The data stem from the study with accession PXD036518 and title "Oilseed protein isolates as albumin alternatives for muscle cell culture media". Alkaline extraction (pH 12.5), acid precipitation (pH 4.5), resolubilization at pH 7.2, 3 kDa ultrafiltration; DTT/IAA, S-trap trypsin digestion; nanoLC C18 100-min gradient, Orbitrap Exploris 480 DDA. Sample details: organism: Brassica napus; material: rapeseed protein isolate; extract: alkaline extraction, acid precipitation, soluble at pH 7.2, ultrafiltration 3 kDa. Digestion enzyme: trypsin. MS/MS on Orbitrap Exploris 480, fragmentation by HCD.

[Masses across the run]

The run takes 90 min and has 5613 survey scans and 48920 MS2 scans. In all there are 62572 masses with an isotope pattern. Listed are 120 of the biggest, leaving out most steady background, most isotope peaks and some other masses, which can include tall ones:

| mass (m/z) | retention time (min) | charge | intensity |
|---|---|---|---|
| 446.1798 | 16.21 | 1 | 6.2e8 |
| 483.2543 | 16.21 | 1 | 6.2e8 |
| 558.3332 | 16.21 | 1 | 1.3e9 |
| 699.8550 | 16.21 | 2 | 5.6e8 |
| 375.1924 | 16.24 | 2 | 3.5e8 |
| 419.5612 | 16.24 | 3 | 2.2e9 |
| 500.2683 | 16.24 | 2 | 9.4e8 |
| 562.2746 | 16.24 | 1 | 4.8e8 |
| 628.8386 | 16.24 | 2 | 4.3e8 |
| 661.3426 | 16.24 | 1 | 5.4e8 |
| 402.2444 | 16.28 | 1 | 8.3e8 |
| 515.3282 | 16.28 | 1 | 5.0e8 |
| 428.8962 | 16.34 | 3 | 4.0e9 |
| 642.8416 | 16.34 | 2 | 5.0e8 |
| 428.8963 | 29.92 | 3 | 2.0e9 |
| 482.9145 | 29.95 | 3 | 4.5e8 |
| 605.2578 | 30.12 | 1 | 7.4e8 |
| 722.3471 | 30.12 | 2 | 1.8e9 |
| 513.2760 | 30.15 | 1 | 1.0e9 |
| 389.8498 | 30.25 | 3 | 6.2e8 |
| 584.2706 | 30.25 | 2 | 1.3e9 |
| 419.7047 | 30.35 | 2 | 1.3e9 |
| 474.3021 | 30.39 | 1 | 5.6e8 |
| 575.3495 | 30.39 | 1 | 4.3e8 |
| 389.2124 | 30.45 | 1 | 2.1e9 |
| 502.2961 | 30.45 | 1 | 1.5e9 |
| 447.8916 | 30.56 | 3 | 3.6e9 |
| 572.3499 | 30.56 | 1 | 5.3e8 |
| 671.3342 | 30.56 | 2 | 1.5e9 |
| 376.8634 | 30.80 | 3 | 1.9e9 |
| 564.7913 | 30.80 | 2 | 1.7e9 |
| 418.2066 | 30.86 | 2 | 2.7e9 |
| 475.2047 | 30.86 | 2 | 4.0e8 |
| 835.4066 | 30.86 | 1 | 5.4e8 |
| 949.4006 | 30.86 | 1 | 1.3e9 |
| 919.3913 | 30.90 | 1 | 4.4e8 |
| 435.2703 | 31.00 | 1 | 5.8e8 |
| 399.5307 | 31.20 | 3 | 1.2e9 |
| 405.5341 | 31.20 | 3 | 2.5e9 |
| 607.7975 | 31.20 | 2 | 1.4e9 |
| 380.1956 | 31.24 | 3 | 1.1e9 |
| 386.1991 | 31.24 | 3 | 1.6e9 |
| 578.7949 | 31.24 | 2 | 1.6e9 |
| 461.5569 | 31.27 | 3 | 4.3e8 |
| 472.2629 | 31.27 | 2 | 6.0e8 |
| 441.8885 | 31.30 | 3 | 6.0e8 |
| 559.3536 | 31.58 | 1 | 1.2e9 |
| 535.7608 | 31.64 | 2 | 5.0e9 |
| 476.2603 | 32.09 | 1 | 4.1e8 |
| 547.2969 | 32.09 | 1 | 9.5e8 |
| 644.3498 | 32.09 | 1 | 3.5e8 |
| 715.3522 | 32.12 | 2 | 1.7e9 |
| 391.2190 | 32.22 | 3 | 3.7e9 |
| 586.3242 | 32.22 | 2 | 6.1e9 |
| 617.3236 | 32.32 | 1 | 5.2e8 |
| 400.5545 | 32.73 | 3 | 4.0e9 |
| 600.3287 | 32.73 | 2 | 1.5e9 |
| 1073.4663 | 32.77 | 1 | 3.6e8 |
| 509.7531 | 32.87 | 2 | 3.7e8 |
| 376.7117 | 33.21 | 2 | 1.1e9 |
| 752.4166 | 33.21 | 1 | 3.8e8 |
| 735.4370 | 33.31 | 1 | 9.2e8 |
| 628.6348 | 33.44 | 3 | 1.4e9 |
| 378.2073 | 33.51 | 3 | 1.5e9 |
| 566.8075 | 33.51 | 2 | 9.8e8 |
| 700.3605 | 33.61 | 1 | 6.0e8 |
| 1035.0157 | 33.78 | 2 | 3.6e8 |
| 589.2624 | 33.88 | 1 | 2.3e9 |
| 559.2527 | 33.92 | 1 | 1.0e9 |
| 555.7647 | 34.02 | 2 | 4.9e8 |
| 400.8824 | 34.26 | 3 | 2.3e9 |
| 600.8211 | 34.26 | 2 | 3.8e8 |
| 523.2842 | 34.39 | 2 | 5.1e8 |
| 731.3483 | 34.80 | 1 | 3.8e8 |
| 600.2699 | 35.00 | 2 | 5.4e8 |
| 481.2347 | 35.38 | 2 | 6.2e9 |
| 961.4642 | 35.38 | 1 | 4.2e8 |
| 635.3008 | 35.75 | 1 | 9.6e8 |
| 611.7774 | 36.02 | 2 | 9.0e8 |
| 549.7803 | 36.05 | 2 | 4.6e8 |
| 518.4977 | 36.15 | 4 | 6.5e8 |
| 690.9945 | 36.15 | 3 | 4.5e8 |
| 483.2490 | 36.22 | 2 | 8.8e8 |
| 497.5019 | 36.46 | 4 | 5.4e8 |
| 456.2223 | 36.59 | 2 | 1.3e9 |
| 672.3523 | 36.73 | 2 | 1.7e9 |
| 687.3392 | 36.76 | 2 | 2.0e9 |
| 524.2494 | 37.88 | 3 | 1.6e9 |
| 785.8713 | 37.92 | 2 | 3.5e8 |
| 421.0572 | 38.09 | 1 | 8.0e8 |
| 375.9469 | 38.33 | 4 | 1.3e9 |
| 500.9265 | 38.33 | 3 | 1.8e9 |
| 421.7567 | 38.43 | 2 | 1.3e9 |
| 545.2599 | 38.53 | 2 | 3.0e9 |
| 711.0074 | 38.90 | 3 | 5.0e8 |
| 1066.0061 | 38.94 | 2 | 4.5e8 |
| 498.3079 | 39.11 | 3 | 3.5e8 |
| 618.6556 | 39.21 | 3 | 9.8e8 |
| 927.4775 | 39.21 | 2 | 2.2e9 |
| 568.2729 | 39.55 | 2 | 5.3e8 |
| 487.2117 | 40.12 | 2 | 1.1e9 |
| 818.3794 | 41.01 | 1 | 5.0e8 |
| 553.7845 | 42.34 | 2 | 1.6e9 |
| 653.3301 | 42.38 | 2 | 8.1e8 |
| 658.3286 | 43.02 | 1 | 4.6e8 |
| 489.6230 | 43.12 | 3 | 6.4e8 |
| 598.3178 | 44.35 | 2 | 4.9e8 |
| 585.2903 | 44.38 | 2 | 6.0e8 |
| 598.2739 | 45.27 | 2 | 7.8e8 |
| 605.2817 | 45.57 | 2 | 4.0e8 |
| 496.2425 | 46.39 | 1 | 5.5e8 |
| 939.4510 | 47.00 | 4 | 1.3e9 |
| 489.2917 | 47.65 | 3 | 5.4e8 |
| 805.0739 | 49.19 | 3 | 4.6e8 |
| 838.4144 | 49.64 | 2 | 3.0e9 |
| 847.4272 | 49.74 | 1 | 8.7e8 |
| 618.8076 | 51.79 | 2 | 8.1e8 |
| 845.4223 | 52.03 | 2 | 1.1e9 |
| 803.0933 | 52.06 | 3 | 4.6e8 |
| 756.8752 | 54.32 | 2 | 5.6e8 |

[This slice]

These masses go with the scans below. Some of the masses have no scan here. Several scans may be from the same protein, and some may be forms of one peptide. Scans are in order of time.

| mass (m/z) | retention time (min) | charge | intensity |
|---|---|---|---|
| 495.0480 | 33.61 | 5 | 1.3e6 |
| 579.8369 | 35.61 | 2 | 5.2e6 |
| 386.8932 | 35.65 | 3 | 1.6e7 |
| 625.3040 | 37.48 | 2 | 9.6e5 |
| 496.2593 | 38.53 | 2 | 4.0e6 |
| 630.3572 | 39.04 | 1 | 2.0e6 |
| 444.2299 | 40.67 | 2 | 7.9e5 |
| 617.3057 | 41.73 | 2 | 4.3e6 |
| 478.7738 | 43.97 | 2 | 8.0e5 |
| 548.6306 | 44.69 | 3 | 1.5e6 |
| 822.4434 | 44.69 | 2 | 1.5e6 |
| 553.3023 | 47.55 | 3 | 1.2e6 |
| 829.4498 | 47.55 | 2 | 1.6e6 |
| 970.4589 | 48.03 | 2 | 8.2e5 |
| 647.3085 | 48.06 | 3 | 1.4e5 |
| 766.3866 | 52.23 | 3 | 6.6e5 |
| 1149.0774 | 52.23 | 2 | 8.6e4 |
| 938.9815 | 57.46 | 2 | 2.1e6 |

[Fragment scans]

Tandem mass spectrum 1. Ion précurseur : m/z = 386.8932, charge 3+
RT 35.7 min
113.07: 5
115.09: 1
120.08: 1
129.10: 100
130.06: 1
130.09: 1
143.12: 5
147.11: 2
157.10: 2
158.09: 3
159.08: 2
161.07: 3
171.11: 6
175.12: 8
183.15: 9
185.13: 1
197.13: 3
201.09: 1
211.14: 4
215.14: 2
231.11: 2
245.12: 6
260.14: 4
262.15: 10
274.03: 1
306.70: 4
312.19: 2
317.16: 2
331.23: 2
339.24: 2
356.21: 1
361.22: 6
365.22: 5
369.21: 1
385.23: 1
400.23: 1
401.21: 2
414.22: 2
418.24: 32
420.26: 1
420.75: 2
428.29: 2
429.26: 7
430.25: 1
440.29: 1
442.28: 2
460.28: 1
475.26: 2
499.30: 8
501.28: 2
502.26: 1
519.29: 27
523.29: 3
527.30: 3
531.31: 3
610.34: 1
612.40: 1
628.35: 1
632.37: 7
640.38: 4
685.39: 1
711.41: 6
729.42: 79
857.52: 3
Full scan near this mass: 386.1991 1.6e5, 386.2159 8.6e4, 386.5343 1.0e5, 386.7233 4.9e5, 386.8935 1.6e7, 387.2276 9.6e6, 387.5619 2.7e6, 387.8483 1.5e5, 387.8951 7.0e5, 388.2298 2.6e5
Top hit: LGMKPITGVSR
Conf.: confident
Matched peaks:
175.12: y1
262.15: y2
361.22: y3
418.24: y4
519.29: y5
632.37: y6
729.42: y7
365.22: y7²⁺
857.52: y8
429.26: y8²⁺
523.29: y10²⁺
171.11: b2
430.25: b4
527.30: b5
640.38: b6
158.09: y1-NH3
245.12: y2-NH3
400.23: y4-H2O
401.21: y4-NH3
501.28: y5-H2O
502.26: y5-NH3
711.41: y7-H2O
356.21: y7-H2O²⁺
420.26: y8-H2O²⁺
420.75: y8-NH3²⁺
143.12: a2
499.30: a5
129.10: internal-GV-CO
157.10: internal-GV
159.08: internal-TG
183.15: internal-PI-CO
197.13: internal-IT-H2O
211.14: internal-PI
215.14: internal-IT
260.14: internal-MK
312.19: internal-PIT
317.16: internal-GMK
339.24: internal-KPI
369.21: internal-PITG
414.22: internal-GMKP
440.29: internal-KPIT

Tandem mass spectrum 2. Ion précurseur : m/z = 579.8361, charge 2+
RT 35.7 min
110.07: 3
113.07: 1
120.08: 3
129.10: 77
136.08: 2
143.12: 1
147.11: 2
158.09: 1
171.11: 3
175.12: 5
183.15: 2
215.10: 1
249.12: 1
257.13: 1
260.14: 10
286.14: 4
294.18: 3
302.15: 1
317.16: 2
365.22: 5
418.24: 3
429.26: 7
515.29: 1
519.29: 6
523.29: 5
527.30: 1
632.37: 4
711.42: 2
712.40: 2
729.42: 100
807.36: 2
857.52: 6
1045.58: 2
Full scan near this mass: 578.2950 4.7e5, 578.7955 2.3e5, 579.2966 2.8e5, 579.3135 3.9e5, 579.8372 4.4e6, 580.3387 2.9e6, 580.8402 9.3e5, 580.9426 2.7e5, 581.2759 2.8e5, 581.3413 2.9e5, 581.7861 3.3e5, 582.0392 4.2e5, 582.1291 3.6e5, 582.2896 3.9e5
The same neutral mass as scan 1, at another charge and at about the same time. Recurring here: that scan's y4, y5, y6, y7, y7²⁺, y8, y8²⁺ and y10²⁺.
Top hit: LGMKPITGVSR
Conf.: confident
Matched peaks:
175.12: y1
418.24: y4
519.29: y5
632.37: y6
729.42: y7
365.22: y7²⁺
857.52: y8
429.26: y8²⁺
1045.58: y10
523.29: y10²⁺
171.11: b2
302.15: b3
527.30: b5
158.09: y1-NH3
711.42: y7-H2O
712.40: y7-NH3
143.12: a2
260.14: internal-MK
317.16: internal-GMK

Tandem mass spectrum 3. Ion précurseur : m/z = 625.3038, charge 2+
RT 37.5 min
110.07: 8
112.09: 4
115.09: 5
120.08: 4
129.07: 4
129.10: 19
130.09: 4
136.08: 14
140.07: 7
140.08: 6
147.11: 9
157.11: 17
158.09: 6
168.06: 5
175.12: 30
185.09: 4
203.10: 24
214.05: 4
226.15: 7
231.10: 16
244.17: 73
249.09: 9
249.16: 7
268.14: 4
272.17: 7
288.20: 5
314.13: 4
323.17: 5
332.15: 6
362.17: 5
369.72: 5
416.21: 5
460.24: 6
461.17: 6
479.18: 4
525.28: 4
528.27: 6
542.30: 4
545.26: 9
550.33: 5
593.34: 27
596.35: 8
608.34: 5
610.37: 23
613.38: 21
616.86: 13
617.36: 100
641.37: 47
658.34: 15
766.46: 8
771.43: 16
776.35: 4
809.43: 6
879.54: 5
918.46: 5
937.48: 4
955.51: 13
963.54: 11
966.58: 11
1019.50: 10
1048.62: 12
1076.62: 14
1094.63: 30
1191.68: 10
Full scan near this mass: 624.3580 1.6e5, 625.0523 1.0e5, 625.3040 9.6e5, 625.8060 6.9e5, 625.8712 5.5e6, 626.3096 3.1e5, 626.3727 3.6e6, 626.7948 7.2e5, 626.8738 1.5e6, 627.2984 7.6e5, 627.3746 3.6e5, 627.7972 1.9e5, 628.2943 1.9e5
Top hit: TETM[+15.9949]ILEGDPK
Conf.: confident
Matched peaks:
147.11: y1
244.17: y2
416.21: y4
545.26: y5
658.34: y6
771.43: y7
918.46: y8
1019.50: y9
231.10: b2
332.15: b3
479.18: b4
129.10: y1-H2O
130.09: y1-NH3
226.15: y2-H2O
955.51: y9-CH4SO
314.13: b3-H2O
461.17: b4-H2O
528.27: b5-CH4SO
203.10: a2
362.17: internal-TM[+15.9949]I

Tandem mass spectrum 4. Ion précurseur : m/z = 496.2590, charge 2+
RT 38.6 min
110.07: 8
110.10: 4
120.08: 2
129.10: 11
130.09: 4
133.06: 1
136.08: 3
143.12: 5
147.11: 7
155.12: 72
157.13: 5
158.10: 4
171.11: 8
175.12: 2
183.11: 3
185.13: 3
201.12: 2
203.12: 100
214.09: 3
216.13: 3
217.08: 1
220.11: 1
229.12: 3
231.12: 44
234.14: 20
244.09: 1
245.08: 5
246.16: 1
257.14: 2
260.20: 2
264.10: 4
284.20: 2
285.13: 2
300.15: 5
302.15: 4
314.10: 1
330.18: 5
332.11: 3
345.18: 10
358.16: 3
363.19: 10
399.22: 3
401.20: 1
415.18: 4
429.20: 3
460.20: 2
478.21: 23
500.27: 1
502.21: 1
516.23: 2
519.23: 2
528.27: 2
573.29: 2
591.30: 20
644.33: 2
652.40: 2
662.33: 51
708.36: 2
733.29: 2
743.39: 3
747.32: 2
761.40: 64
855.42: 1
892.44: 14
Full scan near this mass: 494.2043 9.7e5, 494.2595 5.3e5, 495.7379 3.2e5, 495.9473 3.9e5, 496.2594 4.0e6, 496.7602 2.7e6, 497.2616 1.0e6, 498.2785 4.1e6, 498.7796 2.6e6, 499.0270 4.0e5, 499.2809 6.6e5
Top hit: VMVAIDESK
Conf.: confident
Matched peaks:
147.11: y1
234.14: y2
363.19: y3
478.21: y4
591.30: y5
662.33: y6
761.40: y7
892.44: y8
231.12: b2
330.18: b3
129.10: y1-H2O
130.09: y1-NH3
216.13: y2-H2O
345.18: y3-H2O
460.20: y4-H2O
573.29: y5-H2O
644.33: y6-H2O
743.39: y7-H2O
203.12: a2
143.12: internal-VA-CO
157.13: internal-AI-CO
171.11: internal-VA
185.13: internal-AI
201.12: internal-ID-CO
217.08: internal-ES
229.12: internal-ID
245.08: internal-DE
284.20: internal-VAI
300.15: internal-AID
302.15: internal-MVA
314.10: internal-DES-H2O
332.11: internal-DES
358.16: internal-IDE
399.22: internal-VAID
429.20: internal-AIDE

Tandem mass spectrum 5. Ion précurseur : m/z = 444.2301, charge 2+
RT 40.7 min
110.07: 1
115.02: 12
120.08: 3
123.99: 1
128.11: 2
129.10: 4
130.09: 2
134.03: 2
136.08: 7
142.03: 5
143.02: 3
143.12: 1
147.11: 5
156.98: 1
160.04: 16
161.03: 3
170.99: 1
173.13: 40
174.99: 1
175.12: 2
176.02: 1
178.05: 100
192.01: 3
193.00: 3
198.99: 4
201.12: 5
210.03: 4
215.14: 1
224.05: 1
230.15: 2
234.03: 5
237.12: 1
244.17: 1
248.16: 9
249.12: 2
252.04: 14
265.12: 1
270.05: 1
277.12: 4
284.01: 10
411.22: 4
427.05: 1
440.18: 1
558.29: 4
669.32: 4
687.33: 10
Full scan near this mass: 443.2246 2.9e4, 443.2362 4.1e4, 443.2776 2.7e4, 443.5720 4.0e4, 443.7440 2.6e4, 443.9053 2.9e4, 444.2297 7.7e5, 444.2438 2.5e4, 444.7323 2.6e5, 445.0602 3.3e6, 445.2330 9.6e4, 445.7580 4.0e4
Top hit: SLEFYTK
Conf.: confident
Matched peaks:
147.11: y1
248.16: y2
411.22: y3
558.29: y4
687.33: y5
201.12: b2
129.10: y1-H2O
130.09: y1-NH3
230.15: y2-H2O
669.32: y5-H2O
173.13: a2
440.18: internal-EFY
120.08: imm F
136.08: imm Y

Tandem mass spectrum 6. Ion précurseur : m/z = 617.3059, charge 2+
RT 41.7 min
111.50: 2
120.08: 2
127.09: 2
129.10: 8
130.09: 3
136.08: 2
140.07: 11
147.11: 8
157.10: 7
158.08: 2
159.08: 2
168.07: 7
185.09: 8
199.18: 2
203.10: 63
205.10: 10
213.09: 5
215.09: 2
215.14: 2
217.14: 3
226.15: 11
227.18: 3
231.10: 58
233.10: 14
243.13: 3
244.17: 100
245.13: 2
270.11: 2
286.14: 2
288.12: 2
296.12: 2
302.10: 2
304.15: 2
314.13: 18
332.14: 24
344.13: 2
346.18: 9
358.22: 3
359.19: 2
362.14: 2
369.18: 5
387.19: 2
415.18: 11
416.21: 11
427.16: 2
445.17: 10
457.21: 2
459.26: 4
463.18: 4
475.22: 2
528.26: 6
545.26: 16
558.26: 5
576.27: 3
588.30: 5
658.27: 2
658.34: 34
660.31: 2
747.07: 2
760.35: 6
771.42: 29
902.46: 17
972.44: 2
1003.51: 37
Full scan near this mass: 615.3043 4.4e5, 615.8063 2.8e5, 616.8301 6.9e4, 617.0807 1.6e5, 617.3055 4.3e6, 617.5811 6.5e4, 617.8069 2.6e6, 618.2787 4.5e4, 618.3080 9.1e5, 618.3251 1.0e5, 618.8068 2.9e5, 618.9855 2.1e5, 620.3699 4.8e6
Against scan 3, this peptide measures about 16.00 Da lighter. Recurring here: scan 3's b2, b3, y1, y2, y4, y5, y6 and y7. Moved by the same mass: scan 3's b4 to 463.18, y8 to 902.46, y9 to 1003.51.
Top hit: TETMILEGDPK
Conf.: confident
Matched peaks:
147.11: y1
244.17: y2
359.19: y3
416.21: y4
545.26: y5
658.34: y6
771.42: y7
902.46: y8
1003.51: y9
231.10: b2
332.14: b3
463.18: b4
576.27: b5
129.10: y1-H2O
130.09: y1-NH3
226.15: y2-H2O
213.09: b2-H2O
314.13: b3-H2O
445.17: b4-H2O
558.26: b5-H2O
972.44: b9-H2O
203.10: a2
304.15: a3
199.18: internal-IL-CO
205.10: internal-TM-CO
215.09: internal-TM-H2O
215.14: internal-LE-CO
217.14: internal-MI-CO
227.18: internal-IL
233.10: internal-TM
243.13: internal-LE
245.13: internal-MI
270.11: internal-GDP
302.10: internal-EGD
344.13: internal-ETM-H2O
346.18: internal-TMI
358.22: internal-MIL
362.14: internal-ETM
415.18: internal-LEGD
459.26: internal-TMIL
475.22: internal-ETMI

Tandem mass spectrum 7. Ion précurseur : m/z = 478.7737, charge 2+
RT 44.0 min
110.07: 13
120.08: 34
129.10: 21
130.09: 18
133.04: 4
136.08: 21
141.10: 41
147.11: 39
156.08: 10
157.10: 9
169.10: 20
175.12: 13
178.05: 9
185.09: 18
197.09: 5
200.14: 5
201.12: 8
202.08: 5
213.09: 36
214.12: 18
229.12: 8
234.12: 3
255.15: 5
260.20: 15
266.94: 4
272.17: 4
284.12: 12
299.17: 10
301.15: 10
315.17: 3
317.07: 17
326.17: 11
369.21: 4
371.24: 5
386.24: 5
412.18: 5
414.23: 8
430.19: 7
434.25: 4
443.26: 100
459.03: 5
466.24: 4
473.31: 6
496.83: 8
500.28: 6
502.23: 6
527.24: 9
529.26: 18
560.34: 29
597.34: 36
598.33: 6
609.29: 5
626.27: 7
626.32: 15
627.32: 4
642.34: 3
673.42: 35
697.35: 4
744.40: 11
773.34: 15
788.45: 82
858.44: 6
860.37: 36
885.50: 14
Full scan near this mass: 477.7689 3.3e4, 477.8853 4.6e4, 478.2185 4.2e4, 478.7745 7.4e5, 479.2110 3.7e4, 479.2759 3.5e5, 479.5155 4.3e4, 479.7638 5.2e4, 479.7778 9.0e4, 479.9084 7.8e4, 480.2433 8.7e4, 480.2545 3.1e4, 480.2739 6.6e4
Top hit: APDLSNVIK
Conf.: confident
Matched peaks:
147.11: y1
260.20: y2
473.31: y4
560.34: y5
673.42: y6
788.45: y7
885.50: y8
443.26: y8²⁺
169.10: b2
284.12: b3
697.35: b7
129.10: y1-H2O
130.09: y1-NH3
434.25: y8-H2O²⁺
141.10: a2
185.09: internal-PD-CO
201.12: internal-LS
202.08: internal-SN
213.09: internal-PD
214.12: internal-NV
229.12: internal-DL
301.15: internal-SNV
315.17: internal-LSN
326.17: internal-PDL
414.23: internal-LSNV
430.19: internal-DLSN
527.24: internal-PDLSN

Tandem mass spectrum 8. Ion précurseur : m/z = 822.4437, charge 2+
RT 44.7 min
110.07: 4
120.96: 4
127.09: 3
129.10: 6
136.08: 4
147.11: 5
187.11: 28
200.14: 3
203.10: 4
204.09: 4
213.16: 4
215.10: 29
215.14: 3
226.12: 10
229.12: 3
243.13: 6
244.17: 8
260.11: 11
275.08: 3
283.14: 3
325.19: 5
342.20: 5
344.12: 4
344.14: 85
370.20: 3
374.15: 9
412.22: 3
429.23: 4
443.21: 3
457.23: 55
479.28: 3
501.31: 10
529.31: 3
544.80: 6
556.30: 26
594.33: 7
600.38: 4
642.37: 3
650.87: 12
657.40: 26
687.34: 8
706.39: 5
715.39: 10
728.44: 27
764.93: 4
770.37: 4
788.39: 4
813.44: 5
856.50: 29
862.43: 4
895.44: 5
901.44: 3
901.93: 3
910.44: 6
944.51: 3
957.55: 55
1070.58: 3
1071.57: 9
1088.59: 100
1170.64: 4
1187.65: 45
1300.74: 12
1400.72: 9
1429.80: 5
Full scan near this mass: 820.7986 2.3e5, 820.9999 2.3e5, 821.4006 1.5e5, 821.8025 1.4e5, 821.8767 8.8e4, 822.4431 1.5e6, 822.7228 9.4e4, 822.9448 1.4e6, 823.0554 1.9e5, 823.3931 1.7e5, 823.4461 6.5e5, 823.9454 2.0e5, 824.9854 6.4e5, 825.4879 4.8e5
Top hit: DVELVMTQAGVTRPK
Conf.: confident
Matched peaks:
147.11: y1
244.17: y2
501.31: y4
600.38: y5
657.40: y6
728.44: y7
856.50: y8
957.55: y9
479.28: y9²⁺
1088.59: y10
544.80: y10²⁺
1187.65: y11
594.33: y11²⁺
1300.74: y12
650.87: y12²⁺
1429.80: y13
715.39: y13²⁺
764.93: y14²⁺
215.10: b2
344.14: b3
457.23: b4
556.30: b5
687.34: b6
788.39: b7
1400.72: b13
129.10: y1-H2O
1070.58: y10-H2O
1071.57: y10-NH3
1170.64: y11-NH3
706.39: y13-H2O²⁺
770.37: b7-H2O
187.11: a2
429.23: a4
813.44: parent-H2O²⁺
213.16: internal-LV
215.14: internal-EL-CO
229.12: internal-VE
243.13: internal-EL
342.20: internal-VEL

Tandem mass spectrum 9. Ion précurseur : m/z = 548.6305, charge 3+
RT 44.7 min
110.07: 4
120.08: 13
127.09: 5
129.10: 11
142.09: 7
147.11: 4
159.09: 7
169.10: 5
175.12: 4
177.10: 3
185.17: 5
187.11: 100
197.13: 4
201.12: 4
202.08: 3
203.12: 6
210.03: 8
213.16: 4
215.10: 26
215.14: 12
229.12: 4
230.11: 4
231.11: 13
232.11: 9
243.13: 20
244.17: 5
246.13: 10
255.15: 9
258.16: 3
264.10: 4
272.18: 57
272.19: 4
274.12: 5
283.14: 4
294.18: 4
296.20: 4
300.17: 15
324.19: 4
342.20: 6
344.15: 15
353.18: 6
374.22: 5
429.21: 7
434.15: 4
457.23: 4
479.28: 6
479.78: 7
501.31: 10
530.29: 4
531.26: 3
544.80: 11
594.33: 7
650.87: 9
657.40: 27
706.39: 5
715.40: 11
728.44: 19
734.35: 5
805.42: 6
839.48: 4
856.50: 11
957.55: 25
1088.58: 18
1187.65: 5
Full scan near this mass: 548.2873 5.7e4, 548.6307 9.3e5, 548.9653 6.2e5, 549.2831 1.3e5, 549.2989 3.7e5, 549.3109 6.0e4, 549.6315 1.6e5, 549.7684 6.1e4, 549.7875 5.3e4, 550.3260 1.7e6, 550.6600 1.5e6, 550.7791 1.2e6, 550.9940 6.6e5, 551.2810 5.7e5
The same neutral mass as scan 8, in a different charge state and at about the same time. The peaks in common include scan 8's y9, y9²⁺, y10, y10²⁺, y11, y11²⁺, y12²⁺ and y13²⁺.
Top hit: DVELVMTQAGVTRPK
Conf.: confident
Matched peaks:
147.11: y1
244.17: y2
501.31: y4
657.40: y6
728.44: y7
856.50: y8
957.55: y9
479.28: y9²⁺
1088.58: y10
544.80: y10²⁺
1187.65: y11
594.33: y11²⁺
650.87: y12²⁺
715.40: y13²⁺
215.10: b2
344.15: b3
457.23: b4
129.10: y1-H2O
839.48: y8-NH3
706.39: y13-H2O²⁺
187.11: a2
185.17: internal-LV-CO
201.12: internal-VT
213.16: internal-LV
215.14: internal-EL-CO
229.12: internal-VE
230.11: internal-TQ
243.13: internal-EL
324.19: internal-VEL-H2O
342.20: internal-VEL
479.78: y9²⁺ M+1

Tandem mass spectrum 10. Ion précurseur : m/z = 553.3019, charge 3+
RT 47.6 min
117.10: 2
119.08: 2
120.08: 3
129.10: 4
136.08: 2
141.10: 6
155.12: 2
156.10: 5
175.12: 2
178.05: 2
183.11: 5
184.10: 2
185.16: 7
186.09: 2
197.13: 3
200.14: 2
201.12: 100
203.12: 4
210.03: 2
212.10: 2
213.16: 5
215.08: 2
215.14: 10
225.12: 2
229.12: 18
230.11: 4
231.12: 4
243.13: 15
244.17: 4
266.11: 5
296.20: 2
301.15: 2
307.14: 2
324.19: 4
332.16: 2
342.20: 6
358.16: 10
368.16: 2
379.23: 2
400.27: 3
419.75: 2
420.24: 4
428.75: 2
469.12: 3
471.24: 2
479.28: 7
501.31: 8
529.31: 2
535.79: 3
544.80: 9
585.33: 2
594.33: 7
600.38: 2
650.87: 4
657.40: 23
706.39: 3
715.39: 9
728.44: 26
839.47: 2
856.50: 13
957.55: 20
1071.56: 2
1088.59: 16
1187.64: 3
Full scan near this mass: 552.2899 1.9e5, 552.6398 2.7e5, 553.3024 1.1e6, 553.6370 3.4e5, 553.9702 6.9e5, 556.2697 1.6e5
Top hit: DIELVMTQAGVTRPK
Conf.: confident
Matched peaks:
244.17: y2
400.27: y3
501.31: y4
600.38: y5
657.40: y6
728.44: y7
856.50: y8
428.75: y8²⁺
957.55: y9
479.28: y9²⁺
1088.59: y10
544.80: y10²⁺
1187.64: y11
594.33: y11²⁺
650.87: y12²⁺
715.39: y13²⁺
229.12: b2
358.16: b3
471.24: b4
129.10: y1-H2O
839.47: y8-NH3
419.75: y8-H2O²⁺
420.24: y8-NH3²⁺
1071.56: y10-NH3
535.79: y10-H2O²⁺
585.33: y11-H2O²⁺
706.39: y13-H2O²⁺
201.12: a2
185.16: internal-LV-CO
203.12: internal-VM-CO
212.10: internal-TQ-H2O
213.16: internal-LV
215.14: internal-IE-CO
225.12: internal-IE-H2O
230.11: internal-TQ
231.12: internal-VM
243.13: internal-IE
301.15: internal-TQA
324.19: internal-ELV-H2O
332.16: internal-VMT
342.20: internal-ELV

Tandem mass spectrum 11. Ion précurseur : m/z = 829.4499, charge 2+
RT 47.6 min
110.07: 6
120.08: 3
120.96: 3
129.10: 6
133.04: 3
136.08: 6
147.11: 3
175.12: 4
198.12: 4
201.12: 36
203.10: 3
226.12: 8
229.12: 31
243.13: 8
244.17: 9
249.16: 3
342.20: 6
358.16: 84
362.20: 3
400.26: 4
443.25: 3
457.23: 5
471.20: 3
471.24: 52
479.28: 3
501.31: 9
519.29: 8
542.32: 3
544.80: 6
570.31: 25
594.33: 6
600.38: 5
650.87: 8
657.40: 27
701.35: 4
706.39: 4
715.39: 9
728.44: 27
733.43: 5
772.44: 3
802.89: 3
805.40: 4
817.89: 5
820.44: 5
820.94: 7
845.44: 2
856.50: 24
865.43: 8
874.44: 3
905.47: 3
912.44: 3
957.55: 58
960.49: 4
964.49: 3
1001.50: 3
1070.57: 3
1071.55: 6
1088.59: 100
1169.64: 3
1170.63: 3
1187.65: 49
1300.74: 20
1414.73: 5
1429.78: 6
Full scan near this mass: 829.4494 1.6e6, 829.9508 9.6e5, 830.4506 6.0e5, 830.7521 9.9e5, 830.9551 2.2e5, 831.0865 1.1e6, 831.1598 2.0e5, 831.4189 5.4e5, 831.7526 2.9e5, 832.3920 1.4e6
Same neutral mass as scan 10, at another charge and at about the same time. Shared peaks include that scan's y9, y9²⁺, y10, y10²⁺, y11, y11²⁺, y12²⁺ and y13²⁺.
Top hit: DIELVMTQAGVTRPK
Conf.: confident
Matched peaks:
147.11: y1
244.17: y2
400.26: y3
501.31: y4
600.38: y5
657.40: y6
728.44: y7
856.50: y8
957.55: y9
479.28: y9²⁺
1088.59: y10
544.80: y10²⁺
1187.65: y11
594.33: y11²⁺
1300.74: y12
650.87: y12²⁺
1429.78: y13
715.39: y13²⁺
229.12: b2
358.16: b3
471.24: b4
570.31: b5
701.35: b6
1001.50: b9
1414.73: b13
129.10: y1-H2O
1070.57: y10-H2O
1071.55: y10-NH3
1169.64: y11-H2O
1170.63: y11-NH3
706.39: y13-H2O²⁺
912.44: b8-H2O
201.12: a2
443.25: a4
542.32: a5
820.44: parent-H2O²⁺
820.94: parent-NH3²⁺
243.13: internal-IE
342.20: internal-ELV

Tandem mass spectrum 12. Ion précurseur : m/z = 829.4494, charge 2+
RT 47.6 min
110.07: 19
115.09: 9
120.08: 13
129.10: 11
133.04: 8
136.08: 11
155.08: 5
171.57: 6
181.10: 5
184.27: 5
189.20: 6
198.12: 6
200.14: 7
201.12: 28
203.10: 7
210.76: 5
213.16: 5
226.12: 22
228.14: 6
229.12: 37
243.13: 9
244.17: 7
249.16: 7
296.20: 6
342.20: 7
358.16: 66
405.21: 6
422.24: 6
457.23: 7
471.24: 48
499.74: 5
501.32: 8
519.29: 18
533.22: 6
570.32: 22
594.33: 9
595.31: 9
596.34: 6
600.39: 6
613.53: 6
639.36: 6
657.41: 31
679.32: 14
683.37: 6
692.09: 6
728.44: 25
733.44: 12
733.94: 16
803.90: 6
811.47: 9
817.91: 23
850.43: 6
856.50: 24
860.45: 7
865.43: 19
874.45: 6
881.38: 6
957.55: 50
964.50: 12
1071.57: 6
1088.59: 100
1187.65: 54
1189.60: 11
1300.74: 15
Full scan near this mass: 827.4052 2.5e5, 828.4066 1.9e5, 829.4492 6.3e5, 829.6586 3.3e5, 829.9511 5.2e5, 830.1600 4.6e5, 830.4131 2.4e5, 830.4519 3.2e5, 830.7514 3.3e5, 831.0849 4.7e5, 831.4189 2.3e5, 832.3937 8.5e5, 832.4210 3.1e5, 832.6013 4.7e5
Same neutral mass as scan 10, in a different charge state and at about the same time. Recurring here: that scan's y5, y6, y7, y8, y9, y10, y11 and y11²⁺.
Top hit: DIELVMTQAGVTRPK
Conf.: confident
Matched peaks:
244.17: y2
501.32: y4
600.39: y5
657.41: y6
728.44: y7
856.50: y8
957.55: y9
1088.59: y10
1187.65: y11
594.33: y11²⁺
1300.74: y12
229.12: b2
358.16: b3
471.24: b4
570.32: b5
129.10: y1-H2O
1071.57: y10-NH3
201.12: a2
213.16: internal-LV
228.14: internal-AGV
243.13: internal-IE
342.20: internal-ELV

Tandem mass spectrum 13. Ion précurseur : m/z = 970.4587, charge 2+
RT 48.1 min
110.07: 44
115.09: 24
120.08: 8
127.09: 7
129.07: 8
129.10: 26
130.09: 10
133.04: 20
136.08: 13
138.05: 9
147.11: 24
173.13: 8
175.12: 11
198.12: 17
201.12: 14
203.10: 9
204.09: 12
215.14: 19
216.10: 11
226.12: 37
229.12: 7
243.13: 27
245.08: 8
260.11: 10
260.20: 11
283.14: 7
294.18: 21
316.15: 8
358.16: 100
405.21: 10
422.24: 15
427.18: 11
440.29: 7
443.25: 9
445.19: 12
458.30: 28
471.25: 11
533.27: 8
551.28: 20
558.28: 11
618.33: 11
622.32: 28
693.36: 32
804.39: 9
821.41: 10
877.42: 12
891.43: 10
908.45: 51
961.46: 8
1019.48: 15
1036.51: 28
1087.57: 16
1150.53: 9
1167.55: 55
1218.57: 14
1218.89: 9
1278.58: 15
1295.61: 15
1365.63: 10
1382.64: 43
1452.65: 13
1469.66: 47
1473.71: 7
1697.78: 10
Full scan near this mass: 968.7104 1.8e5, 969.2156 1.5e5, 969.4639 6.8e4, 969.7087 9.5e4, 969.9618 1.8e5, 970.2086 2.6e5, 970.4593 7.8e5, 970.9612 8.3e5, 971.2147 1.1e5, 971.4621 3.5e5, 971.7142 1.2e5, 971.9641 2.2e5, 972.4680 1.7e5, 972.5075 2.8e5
Top hit: IEDLSSQMQSQAAEQFK
Conf.: confident
Matched peaks:
147.11: y1
294.18: y2
422.24: y3
551.28: y4
622.32: y5
693.36: y6
821.41: y7
908.45: y8
1036.51: y9
1167.55: y10
1295.61: y11
1382.64: y12
1469.66: y13
1697.78: y15
243.13: b2
358.16: b3
471.25: b4
558.28: b5
129.10: y1-H2O
130.09: y1-NH3
405.21: y3-NH3
533.27: y4-H2O
804.39: y7-NH3
891.43: y8-NH3
1019.48: y9-NH3
1150.53: y10-NH3
1278.58: y11-NH3
1452.65: y13-NH3
215.14: a2
443.25: a4
961.46: parent-H2O²⁺
173.13: internal-LS-CO
201.12: internal-LS
216.10: internal-SQ
229.12: internal-DL
245.08: internal-ED
260.11: internal-QM
316.15: internal-DLS
445.19: internal-EDLS
120.08: imm F

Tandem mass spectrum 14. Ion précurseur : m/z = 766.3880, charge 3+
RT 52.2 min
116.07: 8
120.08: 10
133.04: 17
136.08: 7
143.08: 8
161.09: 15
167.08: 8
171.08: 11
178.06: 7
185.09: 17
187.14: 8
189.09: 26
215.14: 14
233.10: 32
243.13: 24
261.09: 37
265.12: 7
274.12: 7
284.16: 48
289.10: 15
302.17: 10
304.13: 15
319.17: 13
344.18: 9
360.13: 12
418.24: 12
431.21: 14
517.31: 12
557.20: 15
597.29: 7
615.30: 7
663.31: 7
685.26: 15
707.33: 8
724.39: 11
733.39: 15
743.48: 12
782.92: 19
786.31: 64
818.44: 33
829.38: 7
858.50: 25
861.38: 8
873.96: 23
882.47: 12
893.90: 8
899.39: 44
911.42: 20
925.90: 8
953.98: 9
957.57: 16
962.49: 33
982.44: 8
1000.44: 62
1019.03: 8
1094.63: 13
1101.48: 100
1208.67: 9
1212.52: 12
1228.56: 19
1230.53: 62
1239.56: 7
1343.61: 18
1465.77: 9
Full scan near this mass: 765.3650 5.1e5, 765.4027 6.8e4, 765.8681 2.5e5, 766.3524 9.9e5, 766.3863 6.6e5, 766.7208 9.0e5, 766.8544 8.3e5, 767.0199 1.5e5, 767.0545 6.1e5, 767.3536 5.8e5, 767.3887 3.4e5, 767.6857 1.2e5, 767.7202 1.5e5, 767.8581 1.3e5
Top hit: EMIC[+57.0215]QAVEQNHVDLLVVGSR
Conf.: confident
Matched peaks:
319.17: y3
418.24: y4
517.31: y5
743.48: y7
858.50: y8
957.57: y9
1094.63: y10
1208.67: y11
1465.77: y13
733.39: y13²⁺
782.92: y14²⁺
818.44: y15²⁺
882.47: y16²⁺
962.49: y17²⁺
1019.03: y18²⁺
261.09: b2
724.39: y13-H2O²⁺
873.96: y16-NH3²⁺
953.98: y17-NH3²⁺
233.10: a2
360.13: internal-C[+57.0215]QA
133.04: imm C(cam)

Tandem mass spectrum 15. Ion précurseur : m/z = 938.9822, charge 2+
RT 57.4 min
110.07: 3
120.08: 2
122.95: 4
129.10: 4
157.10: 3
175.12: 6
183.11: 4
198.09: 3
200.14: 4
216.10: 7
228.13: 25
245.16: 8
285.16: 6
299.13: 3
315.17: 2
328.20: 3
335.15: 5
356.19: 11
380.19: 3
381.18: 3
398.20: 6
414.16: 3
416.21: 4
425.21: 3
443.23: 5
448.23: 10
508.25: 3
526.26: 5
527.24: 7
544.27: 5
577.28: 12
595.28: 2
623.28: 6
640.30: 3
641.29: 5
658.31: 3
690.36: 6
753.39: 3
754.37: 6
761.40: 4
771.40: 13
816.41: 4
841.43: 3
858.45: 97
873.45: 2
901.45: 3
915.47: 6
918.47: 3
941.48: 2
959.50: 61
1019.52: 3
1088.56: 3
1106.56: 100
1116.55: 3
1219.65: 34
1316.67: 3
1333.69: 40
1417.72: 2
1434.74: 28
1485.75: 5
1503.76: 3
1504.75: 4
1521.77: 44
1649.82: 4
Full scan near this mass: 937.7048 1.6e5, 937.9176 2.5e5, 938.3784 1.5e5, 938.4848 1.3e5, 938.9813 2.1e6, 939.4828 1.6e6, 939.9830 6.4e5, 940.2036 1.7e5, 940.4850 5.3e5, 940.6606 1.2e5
Top hit: AGVQSTNLFTPALELC[+57.0215]R
Conf.: confident
Matched peaks:
175.12: y1
335.15: y2
448.23: y3
577.28: y4
690.36: y5
761.40: y6
858.45: y7
959.50: y8
1106.56: y9
1219.65: y10
1333.69: y11
1434.74: y12
1521.77: y13
1649.82: y14
228.13: b3
356.19: b4
443.23: b5
544.27: b6
658.31: b7
771.40: b8
918.47: b9
1019.52: b10
841.43: y7-NH3
941.48: y8-H2O
1088.56: y9-H2O
1316.67: y11-NH3
1417.72: y12-NH3
1503.76: y13-H2O
1504.75: y13-NH3
816.41: y14-H2O²⁺
425.21: b5-H2O
526.26: b6-H2O
527.24: b6-NH3
640.30: b7-H2O
641.29: b7-NH3
753.39: b8-H2O
754.37: b8-NH3
901.45: b9-NH3
200.14: a3
328.20: a4
129.10: internal-GV-CO
157.10: internal-GV
198.09: internal-QS-H2O
216.10: internal-QS
285.16: internal-GVQ
315.17: internal-VQS
416.21: internal-VQST
120.08: imm F

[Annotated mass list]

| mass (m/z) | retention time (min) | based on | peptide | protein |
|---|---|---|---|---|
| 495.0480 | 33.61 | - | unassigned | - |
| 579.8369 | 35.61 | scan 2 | LGMKPITGVSR | BnaA01g30630D protein (A0A078IMF0) |
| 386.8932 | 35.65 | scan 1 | LGMKPITGVSR | BnaA01g30630D protein (A0A078IMF0) |
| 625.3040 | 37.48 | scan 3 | TETM[+15.9949]ILEGDPK | hypothetical protein (A0A816UT61) |
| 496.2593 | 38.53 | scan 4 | VMVAIDESK | hypothetical protein (A0A816UT61) |
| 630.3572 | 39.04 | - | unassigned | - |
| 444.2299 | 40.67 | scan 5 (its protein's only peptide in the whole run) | SLEFYTK | Glyoxalase/fosfomycin resistance/dioxygenase domain-containing protein (A0ABQ8DKT8) (rests on one peptide) |
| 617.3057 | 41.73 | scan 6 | TETMILEGDPK | hypothetical protein (A0A816UT61) |
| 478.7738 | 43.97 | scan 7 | APDLSNVIK | BnaA01g30630D protein (A0A078IMF0) |
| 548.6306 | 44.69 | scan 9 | DVELVMTQAGVTRPK | a variant or close relative of BnaA01g30630D protein (A0A078IMF0) |
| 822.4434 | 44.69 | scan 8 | DVELVMTQAGVTRPK | a variant or close relative of BnaA01g30630D protein (A0A078IMF0) |
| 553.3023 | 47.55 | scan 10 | DIELVMTQAGVTRPK | BnaA01g30630D protein (A0A078IMF0) |
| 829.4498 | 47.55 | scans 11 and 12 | DIELVMTQAGVTRPK | BnaA01g30630D protein (A0A078IMF0) |
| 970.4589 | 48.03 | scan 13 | IEDLSSQMQSQAAEQFK | BnaA01g30630D protein (A0A078IMF0) |
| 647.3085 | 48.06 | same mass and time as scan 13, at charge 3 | IEDLSSQMQSQAAEQFK | BnaA01g30630D protein (A0A078IMF0) |
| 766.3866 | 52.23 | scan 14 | EMIC[+57.0215]QAVEQNHVDLLVVGSR | hypothetical protein (A0A816UT61) |
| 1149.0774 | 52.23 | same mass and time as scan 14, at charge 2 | EMIC[+57.0215]QAVEQNHVDLLVVGSR | hypothetical protein (A0A816UT61) |
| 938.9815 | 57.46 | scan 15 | AGVQSTNLFTPALELC[+57.0215]R | hypothetical protein (A0A816UT61) |

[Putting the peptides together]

- Scans 1, 2, 7, 8, 9, 10, 11, 12 and 13: 5 peptides of BnaA01g30630D protein (BnaA01g30630D, A0A078IMF0) or of its close relatives.
- Scans 3, 4, 6, 14 and 15: 4 peptides of hypothetical protein (DARMORV10_C08P33840.1, A0A816UT61). These scans cover residues 31-39, 94-110 and 123-153 of its 191 residues.